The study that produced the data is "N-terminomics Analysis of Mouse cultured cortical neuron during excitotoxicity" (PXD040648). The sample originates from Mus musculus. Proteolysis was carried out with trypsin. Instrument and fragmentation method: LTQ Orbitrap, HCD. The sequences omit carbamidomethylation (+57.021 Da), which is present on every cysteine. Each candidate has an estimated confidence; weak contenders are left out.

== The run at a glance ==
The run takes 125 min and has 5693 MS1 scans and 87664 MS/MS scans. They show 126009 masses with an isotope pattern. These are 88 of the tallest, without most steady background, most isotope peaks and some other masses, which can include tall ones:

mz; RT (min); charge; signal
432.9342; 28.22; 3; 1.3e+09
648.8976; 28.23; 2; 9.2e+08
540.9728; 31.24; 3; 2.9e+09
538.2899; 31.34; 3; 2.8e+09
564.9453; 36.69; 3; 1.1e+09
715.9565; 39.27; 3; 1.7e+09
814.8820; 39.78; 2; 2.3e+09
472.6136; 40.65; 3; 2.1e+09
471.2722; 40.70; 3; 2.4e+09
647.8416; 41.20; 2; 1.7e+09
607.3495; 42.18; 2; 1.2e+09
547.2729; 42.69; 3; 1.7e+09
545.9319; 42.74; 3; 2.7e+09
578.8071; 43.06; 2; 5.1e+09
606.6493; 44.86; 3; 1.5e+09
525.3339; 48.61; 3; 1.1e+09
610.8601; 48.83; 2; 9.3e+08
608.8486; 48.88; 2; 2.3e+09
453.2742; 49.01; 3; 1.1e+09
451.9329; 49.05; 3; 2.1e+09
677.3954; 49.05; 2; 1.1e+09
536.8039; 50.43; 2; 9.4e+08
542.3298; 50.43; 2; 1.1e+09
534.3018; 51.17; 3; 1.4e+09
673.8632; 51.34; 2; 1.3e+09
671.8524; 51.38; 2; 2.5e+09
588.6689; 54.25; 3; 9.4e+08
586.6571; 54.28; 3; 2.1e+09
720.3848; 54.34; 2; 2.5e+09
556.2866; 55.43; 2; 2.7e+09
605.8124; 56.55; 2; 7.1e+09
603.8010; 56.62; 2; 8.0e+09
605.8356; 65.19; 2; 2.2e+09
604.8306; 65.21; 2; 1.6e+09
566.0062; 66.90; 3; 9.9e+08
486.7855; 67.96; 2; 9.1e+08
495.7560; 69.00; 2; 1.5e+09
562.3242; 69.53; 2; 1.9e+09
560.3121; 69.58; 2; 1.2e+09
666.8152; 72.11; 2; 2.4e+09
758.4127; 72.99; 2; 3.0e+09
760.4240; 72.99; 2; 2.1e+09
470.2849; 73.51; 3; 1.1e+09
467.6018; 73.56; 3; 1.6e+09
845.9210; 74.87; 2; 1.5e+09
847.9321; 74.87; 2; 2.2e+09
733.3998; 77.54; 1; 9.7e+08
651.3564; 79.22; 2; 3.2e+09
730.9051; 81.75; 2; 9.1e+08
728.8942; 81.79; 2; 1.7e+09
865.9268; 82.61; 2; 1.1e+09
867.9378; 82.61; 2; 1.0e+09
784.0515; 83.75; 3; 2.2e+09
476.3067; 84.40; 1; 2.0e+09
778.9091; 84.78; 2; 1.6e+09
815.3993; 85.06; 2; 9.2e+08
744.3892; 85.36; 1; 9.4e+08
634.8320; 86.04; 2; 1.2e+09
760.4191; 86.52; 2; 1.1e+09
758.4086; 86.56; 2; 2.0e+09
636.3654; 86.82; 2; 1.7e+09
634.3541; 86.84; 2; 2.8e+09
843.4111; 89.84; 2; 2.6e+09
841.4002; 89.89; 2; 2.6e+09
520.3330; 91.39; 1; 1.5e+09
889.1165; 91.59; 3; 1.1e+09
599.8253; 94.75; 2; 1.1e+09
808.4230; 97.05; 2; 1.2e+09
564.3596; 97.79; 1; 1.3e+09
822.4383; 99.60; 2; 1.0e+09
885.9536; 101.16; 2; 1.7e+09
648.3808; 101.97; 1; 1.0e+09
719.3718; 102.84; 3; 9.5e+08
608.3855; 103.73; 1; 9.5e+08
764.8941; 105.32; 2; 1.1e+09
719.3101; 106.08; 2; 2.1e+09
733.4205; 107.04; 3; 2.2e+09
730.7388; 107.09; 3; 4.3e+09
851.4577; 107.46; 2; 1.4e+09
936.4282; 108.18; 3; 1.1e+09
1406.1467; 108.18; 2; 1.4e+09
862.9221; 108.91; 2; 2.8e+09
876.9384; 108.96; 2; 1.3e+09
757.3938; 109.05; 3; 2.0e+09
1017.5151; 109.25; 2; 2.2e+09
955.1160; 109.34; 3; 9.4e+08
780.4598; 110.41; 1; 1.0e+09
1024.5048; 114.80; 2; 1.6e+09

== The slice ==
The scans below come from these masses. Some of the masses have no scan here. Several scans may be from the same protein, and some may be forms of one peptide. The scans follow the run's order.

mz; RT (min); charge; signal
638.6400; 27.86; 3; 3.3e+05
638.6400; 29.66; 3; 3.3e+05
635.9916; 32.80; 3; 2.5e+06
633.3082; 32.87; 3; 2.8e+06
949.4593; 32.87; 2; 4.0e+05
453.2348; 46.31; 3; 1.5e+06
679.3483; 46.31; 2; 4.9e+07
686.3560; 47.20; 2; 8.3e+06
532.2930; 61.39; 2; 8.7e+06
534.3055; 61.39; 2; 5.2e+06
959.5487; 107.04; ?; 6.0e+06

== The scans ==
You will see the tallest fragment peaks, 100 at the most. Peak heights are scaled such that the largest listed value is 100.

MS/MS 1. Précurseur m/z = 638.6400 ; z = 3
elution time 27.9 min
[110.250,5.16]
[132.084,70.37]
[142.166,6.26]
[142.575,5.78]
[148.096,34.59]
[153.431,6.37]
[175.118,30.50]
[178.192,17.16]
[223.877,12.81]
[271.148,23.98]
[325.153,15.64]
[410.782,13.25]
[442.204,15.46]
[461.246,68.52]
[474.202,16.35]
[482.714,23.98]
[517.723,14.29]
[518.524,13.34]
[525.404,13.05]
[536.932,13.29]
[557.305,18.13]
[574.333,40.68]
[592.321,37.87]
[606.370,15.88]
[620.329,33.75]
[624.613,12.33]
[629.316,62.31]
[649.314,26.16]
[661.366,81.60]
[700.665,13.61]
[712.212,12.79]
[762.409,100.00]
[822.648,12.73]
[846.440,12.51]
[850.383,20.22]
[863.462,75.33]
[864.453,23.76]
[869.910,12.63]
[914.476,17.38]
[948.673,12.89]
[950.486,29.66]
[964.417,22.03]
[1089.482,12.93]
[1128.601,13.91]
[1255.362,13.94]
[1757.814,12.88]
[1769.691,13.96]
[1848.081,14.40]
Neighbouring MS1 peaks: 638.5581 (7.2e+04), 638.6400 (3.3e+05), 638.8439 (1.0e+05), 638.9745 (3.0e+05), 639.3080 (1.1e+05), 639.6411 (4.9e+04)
Call: [+28.0313]-M[+15.9949]K[+28.0313]EGMSNNSTTSISQAR (about even, 50%); [+28.0313]-MK[+28.0313]EGM[+15.9949]SNNSTTSISQAR (about even, 40%)
Protein: Guanine nucleotide-binding protein G(I)/G(S)/G(O) subunit gamma-4 (Gng4, P50153)
Assigned peaks for the leading candidate:
175.12 y1
325.15 b5^2
461.25 b3
474.20 b8-NH3^2
482.71 b8^2
517.72 b9-NH3^2
557.31 y5-NH3
574.33 y5
649.31 b5
661.37 y6
762.41 y7
846.44 y8-NH3
850.38 b7
863.46 y8
869.91 y16^2
950.49 y9
964.42 b8

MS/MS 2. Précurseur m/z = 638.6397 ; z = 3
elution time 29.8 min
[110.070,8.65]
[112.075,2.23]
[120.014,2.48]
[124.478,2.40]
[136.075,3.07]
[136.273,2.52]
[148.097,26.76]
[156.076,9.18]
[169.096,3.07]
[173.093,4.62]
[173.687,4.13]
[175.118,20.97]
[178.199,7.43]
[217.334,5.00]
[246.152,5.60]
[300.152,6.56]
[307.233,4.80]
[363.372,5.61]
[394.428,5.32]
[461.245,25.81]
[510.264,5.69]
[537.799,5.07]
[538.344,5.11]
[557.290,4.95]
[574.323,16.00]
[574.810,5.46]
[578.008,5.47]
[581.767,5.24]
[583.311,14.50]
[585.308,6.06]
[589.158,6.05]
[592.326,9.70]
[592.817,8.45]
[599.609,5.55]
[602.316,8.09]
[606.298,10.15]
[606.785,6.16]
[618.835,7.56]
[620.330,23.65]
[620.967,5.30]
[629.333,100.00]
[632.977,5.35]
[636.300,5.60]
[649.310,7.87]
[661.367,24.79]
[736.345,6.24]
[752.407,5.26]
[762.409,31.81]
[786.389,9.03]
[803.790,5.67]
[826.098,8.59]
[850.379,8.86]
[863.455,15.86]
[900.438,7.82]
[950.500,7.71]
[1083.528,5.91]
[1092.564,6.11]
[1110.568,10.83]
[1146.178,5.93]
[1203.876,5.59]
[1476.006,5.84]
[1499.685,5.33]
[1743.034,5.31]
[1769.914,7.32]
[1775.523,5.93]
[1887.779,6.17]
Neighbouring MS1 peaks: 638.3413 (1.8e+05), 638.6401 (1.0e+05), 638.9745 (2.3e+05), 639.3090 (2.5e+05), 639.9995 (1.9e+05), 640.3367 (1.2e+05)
Call: [+28.0313]-M[+15.9949]K[+28.0313]EGMSNNSTTSISQAR (about even, 55%); [+28.0313]-MK[+28.0313]EGM[+15.9949]SNNSTTSISQAR (less likely, 35%)
Protein: Guanine nucleotide-binding protein G(I)/G(S)/G(O) subunit gamma-4 (Gng4, P50153)
Assigned peaks for the leading candidate:
175.12 y1
246.15 y2
461.25 b3
574.32 y5
585.31 b5-CH4SO
632.98 prec-NH3^3
649.31 b5
661.37 y6
736.35 b6
762.41 y7
850.38 b7
863.46 y8
950.50 y9

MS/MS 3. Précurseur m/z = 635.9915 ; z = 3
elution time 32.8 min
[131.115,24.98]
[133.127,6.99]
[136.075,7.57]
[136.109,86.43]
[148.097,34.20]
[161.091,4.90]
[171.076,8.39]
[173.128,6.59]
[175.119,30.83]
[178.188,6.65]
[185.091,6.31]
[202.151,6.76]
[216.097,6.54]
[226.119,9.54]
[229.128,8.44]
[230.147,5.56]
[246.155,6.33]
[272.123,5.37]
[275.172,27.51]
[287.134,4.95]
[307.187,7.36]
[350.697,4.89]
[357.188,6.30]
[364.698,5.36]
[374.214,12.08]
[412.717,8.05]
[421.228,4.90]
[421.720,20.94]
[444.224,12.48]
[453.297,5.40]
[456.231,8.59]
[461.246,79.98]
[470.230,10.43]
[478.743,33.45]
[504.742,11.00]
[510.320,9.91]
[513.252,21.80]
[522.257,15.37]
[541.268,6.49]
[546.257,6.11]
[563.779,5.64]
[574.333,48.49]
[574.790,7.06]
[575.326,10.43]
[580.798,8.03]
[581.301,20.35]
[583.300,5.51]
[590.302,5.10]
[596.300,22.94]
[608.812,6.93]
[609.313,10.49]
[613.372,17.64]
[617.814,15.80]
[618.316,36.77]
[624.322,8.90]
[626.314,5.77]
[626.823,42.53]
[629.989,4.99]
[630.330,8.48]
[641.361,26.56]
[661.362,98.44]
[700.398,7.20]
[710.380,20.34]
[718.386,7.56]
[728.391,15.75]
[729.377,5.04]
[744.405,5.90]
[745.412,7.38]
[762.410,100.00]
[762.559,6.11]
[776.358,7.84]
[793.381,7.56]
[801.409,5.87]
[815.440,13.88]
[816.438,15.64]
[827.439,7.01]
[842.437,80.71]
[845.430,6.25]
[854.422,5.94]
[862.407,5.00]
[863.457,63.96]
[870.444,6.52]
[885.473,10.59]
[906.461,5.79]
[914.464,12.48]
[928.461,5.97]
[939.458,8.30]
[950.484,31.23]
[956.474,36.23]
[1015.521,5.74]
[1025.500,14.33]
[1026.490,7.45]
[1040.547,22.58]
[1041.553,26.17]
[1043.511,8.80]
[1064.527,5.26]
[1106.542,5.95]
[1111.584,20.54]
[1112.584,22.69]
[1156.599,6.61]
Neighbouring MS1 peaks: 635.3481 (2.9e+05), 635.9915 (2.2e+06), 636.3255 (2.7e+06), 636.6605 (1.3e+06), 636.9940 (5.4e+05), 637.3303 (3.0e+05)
Call: [+32.0564]-MK[+32.0564]EGMSNNSTTSISQAR (highly likely, 90%)
Protein: Guanine nucleotide-binding protein G(I)/G(S)/G(O) subunit gamma-4 (Gng4, P50153)
Assigned peaks:
136.11 a1
175.12 y1
216.10 SQ internal
229.13 y2-NH3
246.16 y2
287.13 SQA internal
357.19 y3-NH3
364.70 b6^2
374.21 y3
412.72 b7-H2O^2
421.72 b7^2
444.22 y4-NH3
453.30 b3
461.25 y4
470.23 b8-NH3^2
478.74 b8^2
510.32 b4
513.25 b9-H2O^2
522.26 b9^2
563.78 b10-H2O^2
574.33 y5
629.99 prec-H2O^3
641.36 b5
661.36 y6
700.40 a6
710.38 b6-H2O
728.39 b6
744.41 y7-H2O
762.41 y7
842.44 b7
863.46 y8
939.46 b8-NH3
950.48 y9
956.47 b8
1015.52 a9
1025.50 b9-H2O
1026.49 b9-NH3
1043.51 b9
1064.53 y10

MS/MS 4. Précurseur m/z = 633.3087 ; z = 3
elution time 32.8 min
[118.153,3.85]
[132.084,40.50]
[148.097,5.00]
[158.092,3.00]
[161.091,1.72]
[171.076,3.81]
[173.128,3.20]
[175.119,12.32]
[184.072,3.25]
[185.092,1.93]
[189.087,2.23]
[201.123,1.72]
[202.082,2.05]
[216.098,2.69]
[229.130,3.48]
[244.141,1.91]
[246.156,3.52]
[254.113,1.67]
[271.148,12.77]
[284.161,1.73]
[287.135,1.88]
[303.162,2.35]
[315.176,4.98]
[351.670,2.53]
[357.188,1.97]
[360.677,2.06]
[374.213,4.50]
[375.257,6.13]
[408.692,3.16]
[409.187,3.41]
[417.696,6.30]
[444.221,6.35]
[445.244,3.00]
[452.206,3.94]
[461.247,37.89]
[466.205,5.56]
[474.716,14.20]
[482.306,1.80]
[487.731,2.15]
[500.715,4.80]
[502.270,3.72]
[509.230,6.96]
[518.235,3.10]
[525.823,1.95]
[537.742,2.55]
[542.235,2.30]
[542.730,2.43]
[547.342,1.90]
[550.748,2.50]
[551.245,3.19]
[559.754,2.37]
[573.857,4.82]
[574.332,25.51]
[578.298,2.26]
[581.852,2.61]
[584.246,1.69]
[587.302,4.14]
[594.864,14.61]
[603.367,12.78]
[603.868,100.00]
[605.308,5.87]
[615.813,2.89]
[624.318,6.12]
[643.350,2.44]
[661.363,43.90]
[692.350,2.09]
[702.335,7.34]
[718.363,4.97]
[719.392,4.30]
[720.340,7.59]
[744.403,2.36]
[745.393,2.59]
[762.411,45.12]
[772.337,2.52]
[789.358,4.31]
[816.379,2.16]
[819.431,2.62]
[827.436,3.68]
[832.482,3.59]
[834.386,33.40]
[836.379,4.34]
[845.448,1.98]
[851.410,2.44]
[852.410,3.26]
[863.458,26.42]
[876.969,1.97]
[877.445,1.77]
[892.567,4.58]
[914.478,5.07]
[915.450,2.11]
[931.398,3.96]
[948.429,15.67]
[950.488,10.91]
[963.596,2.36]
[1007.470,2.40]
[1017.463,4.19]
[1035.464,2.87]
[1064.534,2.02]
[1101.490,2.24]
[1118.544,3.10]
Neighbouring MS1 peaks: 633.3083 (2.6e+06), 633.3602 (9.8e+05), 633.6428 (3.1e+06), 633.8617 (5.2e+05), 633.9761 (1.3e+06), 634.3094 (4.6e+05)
Relative to scan 3, the neutral mass is about 8.05 Da lighter. Recurring here: that scan's y3, y4, y5, y6, y7, y8, y9 and y10. Shifted by that mass, divided by the ion's charge: scan 3's b3 to 445.24, b4 to 502.27, b6 to 720.34, b6^2 to 360.68, b7 to 834.39.
Call: [+28.0313]-MK[+28.0313]EGMSNNSTTSISQAR (highly likely, 90%)
Protein: Guanine nucleotide-binding protein G(I)/G(S)/G(O) subunit gamma-4 (Gng4, P50153)
Assigned peaks:
132.08 a1
158.09 y1-NH3
161.09 ST-CO internal
171.08 ST-H2O internal
173.13 SI-CO internal
175.12 y1
184.07 SN-H2O internal
189.09 ST internal
201.12 SI internal
202.08 SN internal
216.10 SQ internal
229.13 y2-NH3
246.16 y2
287.14 SQA internal
351.67 b6-H2O^2
357.19 y3-NH3
360.68 b6^2
374.21 y3
408.69 b7-H2O^2
409.19 b7-NH3^2
417.70 b7^2
444.22 y4-NH3
445.24 b3
461.25 y4
466.21 b8-NH3^2
474.72 b8^2
502.27 b4
509.23 b9-H2O^2
518.24 b9^2
559.75 b10-H2O^2
574.33 y5
643.35 y6-H2O
661.36 y6
692.35 a6
702.34 b6-H2O
720.34 b6
744.40 y7-H2O
762.41 y7
816.38 b7-H2O
834.39 b7
845.45 y8-H2O
863.46 y8
931.40 b8-NH3
948.43 b8
950.49 y9
1007.47 a9
1035.46 b9
1064.53 y10

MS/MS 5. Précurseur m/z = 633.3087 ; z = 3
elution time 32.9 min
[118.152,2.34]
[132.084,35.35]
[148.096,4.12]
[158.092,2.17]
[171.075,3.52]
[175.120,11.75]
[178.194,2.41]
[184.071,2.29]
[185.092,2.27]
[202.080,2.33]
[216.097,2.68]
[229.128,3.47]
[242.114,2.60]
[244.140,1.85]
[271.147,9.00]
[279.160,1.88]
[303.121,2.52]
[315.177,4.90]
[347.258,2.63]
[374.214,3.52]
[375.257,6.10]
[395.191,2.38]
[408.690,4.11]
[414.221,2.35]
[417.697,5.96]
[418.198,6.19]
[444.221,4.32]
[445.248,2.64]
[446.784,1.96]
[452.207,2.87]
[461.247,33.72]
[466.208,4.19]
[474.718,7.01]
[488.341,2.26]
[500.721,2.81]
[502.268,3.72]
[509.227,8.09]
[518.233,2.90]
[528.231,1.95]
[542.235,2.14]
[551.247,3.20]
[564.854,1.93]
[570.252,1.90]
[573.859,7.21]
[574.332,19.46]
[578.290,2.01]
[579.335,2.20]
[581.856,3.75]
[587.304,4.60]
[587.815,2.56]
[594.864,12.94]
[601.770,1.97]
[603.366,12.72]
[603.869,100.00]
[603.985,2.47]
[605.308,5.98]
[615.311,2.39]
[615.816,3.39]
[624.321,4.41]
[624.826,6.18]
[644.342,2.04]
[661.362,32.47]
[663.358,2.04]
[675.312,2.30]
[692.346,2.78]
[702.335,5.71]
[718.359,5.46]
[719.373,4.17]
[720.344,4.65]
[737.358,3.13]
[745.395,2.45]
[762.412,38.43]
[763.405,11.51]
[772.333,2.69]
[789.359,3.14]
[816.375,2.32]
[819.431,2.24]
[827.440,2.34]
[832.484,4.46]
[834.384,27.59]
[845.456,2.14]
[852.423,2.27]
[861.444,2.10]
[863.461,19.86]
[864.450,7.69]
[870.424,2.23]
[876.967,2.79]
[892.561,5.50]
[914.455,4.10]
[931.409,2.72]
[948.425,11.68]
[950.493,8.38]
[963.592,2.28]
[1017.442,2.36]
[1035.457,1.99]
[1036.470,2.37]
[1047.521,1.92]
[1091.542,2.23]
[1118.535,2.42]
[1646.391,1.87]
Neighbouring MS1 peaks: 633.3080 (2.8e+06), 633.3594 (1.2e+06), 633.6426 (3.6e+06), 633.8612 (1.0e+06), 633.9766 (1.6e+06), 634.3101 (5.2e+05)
Same precursor as scan 4 and at about the same time. Shared peaks include that scan's y1, y3, y4, y5, y6, y7, y8 and y9.
Call: [+28.0313]-MK[+28.0313]EGMSNNSTTSISQAR (highly likely, 90%)
Protein: Guanine nucleotide-binding protein G(I)/G(S)/G(O) subunit gamma-4 (Gng4, P50153)
Assigned peaks:
132.08 a1
158.09 y1-NH3
175.12 y1
216.10 SQ internal
229.13 y2-NH3
279.16 y5-NH3^2
374.21 y3
408.69 b7-H2O^2
417.70 b7^2
418.20 b7^2 iso1
444.22 y4-NH3
445.25 b3
461.25 y4
466.21 b8-NH3^2
474.72 b8^2
502.27 b4
509.23 b9-H2O^2
518.23 b9^2
574.33 y5
644.34 y6-NH3
661.36 y6
692.35 a6
702.34 b6-H2O
720.34 b6
762.41 y7
816.38 b7-H2O
834.38 b7
845.46 y8-H2O
863.46 y8
931.41 b8-NH3
948.43 b8
950.49 y9
1017.44 b9-H2O
1035.46 b9
1047.52 y10-NH3

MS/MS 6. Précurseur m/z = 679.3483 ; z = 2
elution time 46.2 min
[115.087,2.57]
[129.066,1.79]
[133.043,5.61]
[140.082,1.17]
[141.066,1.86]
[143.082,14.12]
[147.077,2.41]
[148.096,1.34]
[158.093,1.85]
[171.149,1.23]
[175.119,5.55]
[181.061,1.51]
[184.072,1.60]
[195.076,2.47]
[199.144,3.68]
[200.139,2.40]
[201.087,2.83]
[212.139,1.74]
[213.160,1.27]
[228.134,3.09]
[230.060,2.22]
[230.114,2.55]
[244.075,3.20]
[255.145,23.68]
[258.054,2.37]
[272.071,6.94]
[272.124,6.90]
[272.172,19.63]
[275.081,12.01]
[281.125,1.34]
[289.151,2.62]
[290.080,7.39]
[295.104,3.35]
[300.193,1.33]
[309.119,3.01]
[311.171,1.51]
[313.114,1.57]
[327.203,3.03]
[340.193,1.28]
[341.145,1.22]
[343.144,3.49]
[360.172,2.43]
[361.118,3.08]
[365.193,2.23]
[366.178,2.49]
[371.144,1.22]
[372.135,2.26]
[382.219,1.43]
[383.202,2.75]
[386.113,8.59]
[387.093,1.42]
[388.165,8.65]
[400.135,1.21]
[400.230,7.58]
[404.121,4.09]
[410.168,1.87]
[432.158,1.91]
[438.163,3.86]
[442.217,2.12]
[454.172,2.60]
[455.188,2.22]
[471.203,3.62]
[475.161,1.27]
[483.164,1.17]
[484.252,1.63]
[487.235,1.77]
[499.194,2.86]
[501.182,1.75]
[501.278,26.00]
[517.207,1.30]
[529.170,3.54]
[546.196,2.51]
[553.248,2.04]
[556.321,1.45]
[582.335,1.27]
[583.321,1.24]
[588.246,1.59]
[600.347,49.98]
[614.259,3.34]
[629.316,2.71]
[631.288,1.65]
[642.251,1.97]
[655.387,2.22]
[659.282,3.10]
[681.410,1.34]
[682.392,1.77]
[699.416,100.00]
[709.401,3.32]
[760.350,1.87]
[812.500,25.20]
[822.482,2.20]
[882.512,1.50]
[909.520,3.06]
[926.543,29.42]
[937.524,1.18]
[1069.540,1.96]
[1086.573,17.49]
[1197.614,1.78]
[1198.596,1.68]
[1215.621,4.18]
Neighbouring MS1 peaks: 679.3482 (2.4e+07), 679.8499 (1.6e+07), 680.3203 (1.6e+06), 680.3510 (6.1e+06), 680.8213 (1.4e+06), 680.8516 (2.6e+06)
Call: AAECNIVVTQPR (almost certain, 99%)
Protein: ATP-dependent RNA helicase A (Dhx9, O70133)
Assigned peaks:
115.09 a2
133.04 imm C(cam)
143.08 b2
158.09 y1-NH3
171.15 VV-CO internal
175.12 y1
199.14 VV internal
200.14 NI-CO internal
201.09 AE internal
213.16 IV internal
228.13 NI internal
230.11 TQ internal
255.15 y2-NH3
272.07 EC-H2O internal
272.12 b3
272.17 y2
275.08 CN internal
290.08 EC internal
300.19 VVT internal
327.20 NIV internal
361.12 AEC internal
382.22 y3-H2O
383.20 y3-NH3
386.11 ECN-H2O internal
388.17 CNI internal
400.23 y3
404.12 ECN internal
432.16 b4
475.16 AECN internal
484.25 y4-NH3
487.24 CNIV internal
501.28 y4
517.21 ECNI internal
529.17 b5-NH3
546.20 b5
582.34 y5-H2O
583.32 y5-NH3
600.35 y5
631.29 a6
642.25 b6-NH3
659.28 b6
681.41 y6-H2O
682.39 y6-NH3
699.42 y6
812.50 y7
909.52 y8-NH3
926.54 y8
1069.54 y9-NH3
1086.57 y9
1197.61 y10-H2O
1198.60 y10-NH3
1215.62 y10

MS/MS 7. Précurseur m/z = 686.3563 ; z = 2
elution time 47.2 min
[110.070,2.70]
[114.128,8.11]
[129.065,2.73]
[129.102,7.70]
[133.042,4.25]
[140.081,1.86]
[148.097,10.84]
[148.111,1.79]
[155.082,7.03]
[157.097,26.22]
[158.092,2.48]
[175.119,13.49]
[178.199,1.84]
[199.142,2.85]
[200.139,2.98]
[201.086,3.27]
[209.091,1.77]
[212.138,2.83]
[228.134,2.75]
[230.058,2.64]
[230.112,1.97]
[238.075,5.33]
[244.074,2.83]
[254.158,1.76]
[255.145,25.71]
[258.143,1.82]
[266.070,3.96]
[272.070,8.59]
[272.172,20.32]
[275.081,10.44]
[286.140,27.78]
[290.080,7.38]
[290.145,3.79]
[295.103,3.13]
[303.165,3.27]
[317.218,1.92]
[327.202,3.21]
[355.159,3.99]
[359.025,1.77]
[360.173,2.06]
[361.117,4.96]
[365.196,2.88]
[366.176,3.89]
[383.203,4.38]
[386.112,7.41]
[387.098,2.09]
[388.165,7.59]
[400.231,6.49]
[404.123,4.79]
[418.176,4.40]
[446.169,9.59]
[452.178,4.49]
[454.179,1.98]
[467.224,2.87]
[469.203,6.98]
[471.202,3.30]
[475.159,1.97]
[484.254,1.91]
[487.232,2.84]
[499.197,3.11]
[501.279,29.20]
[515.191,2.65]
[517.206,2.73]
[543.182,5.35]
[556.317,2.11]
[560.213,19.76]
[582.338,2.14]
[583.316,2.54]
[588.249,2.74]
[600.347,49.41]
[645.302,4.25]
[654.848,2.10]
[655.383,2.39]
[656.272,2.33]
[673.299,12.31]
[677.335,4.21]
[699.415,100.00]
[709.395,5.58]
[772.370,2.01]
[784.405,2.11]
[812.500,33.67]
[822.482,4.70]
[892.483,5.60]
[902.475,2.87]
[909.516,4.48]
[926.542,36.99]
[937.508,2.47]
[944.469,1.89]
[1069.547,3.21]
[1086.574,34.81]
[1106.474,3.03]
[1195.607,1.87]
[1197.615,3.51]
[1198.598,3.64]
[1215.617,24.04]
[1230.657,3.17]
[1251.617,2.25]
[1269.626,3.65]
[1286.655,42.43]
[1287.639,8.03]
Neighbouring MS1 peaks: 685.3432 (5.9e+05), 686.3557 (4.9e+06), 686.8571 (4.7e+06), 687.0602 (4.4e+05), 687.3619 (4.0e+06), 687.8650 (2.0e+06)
Call: unknown

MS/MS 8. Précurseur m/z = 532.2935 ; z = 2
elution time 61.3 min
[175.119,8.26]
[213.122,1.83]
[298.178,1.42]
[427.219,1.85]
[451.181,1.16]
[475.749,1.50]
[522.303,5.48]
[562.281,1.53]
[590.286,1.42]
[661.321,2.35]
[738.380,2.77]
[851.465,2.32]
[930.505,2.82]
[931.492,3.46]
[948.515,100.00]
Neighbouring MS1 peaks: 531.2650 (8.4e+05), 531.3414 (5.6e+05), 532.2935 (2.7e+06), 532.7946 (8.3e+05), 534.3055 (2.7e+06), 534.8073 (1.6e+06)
Call: [+28.0313]-SPLSEYALR (highly likely, 90%)
Protein: Small ribosomal subunit protein mS33 (Mrps33, Q9D2R8)
Assigned peaks:
175.12 y1
213.12 b2
298.18 PLS internal
427.22 PLSE internal
451.18 SEYA internal
522.30 y4
590.29 PLSEY internal
661.32 PLSEYA internal
738.38 y6
851.47 y7
930.51 y8-H2O
931.49 y8-NH3
948.52 y8

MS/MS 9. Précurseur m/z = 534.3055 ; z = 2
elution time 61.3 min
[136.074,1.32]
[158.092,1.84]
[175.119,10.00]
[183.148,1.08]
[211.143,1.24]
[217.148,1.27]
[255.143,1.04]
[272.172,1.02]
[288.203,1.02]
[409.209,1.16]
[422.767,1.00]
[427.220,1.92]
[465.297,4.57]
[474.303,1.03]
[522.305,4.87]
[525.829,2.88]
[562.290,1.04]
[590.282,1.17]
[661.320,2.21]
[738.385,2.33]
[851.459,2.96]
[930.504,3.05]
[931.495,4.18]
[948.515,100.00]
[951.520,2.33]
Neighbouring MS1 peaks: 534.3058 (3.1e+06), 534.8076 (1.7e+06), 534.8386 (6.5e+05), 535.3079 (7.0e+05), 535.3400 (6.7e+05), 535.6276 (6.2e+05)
Compared with scan 8, the neutral mass is about 4.02 Da heavier. Shared peaks include that scan's y1, y4, y6, y7 and y8. Shifted by that mass: scan 8's b2 to 217.15.
Call: [+32.0564]-SPLSEYALR (highly likely, 90%)
Protein: Small ribosomal subunit protein mS33 (Mrps33, Q9D2R8)
Assigned peaks:
136.07 imm Y
158.09 y1-NH3
175.12 y1
183.15 PL-CO internal
211.14 PL internal
217.15 b2
288.20 y2
427.22 PLSE internal
522.31 y4
590.28 PLSEY internal
661.32 PLSEYA internal
738.39 y6
851.46 y7
930.50 y8-H2O
931.50 y8-NH3
948.52 y8

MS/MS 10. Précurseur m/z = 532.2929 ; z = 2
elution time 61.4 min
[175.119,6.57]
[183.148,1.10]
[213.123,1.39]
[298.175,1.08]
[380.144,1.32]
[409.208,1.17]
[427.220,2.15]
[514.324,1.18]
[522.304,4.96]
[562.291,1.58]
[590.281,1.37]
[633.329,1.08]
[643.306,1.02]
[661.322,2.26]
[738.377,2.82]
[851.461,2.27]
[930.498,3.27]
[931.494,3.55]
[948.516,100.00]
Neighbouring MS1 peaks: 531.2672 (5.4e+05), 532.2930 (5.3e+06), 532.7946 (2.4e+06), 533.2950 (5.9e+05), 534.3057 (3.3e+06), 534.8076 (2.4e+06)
The same precursor as scan 8 and at about the same time. Shared peaks include that scan's b2, y1, y4, y6, y7 and y8.
Call: [+28.0313]-SPLSEYALR (highly likely, 90%)
Protein: Small ribosomal subunit protein mS33 (Mrps33, Q9D2R8)
Assigned peaks:
175.12 y1
213.12 b2
298.18 PLS internal
380.14 SEY internal
427.22 PLSE internal
522.30 y4
590.28 PLSEY internal
633.33 y5-H2O
661.32 PLSEYA internal
738.38 y6
851.46 y7
930.50 y8-H2O
931.49 y8-NH3
948.52 y8

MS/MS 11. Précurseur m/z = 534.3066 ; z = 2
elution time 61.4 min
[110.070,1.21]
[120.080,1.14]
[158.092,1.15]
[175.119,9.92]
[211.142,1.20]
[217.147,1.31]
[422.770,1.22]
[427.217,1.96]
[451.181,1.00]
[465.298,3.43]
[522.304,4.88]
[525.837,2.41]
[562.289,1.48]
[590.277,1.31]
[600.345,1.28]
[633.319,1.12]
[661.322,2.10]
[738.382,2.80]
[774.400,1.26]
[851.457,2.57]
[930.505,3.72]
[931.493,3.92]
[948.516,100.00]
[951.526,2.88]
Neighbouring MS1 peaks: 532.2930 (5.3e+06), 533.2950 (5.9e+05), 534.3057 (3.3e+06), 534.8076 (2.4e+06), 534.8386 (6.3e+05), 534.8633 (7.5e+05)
Same precursor as scan 9 and at about the same time. The peaks in common include that scan's b2, y1, y4, y6, y7 and y8.
Call: [+32.0564]-SPLSEYALR (highly likely, 90%)
Protein: Small ribosomal subunit protein mS33 (Mrps33, Q9D2R8)
Assigned peaks:
158.09 y1-NH3
175.12 y1
211.14 PL internal
217.15 b2
427.22 PLSE internal
451.18 SEYA internal
522.30 y4
661.32 PLSEYA internal
738.38 y6
851.46 y7
930.51 y8-H2O
931.49 y8-NH3
948.52 y8

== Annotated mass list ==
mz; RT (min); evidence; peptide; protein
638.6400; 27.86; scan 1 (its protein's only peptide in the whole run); [+28.0313]-M[+15.9949]K[+28.0313]EGMSNNSTTSISQAR (site uncertain); Gng4 (rests on one peptide)
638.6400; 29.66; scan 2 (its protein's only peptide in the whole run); [+28.0313]-M[+15.9949]K[+28.0313]EGMSNNSTTSISQAR (site uncertain); Gng4 (rests on one peptide)
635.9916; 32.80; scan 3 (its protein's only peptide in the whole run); [+32.0564]-MK[+32.0564]EGMSNNSTTSISQAR; Gng4 (rests on one peptide)
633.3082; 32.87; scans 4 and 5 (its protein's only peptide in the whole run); [+28.0313]-MK[+28.0313]EGMSNNSTTSISQAR; Gng4 (rests on one peptide)
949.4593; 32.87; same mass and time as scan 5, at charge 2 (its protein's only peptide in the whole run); [+28.0313]-MK[+28.0313]EGMSNNSTTSISQAR; Gng4 (rests on one peptide)
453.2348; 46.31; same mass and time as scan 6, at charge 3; AAECNIVVTQPR; Dhx9
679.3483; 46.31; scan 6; AAECNIVVTQPR; Dhx9
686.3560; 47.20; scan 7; unlabelled; -
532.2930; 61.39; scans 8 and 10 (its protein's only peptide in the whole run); [+28.0313]-SPLSEYALR; Mrps33 (rests on one peptide)
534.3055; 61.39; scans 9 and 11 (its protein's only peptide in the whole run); [+32.0564]-SPLSEYALR; Mrps33 (rests on one peptide)
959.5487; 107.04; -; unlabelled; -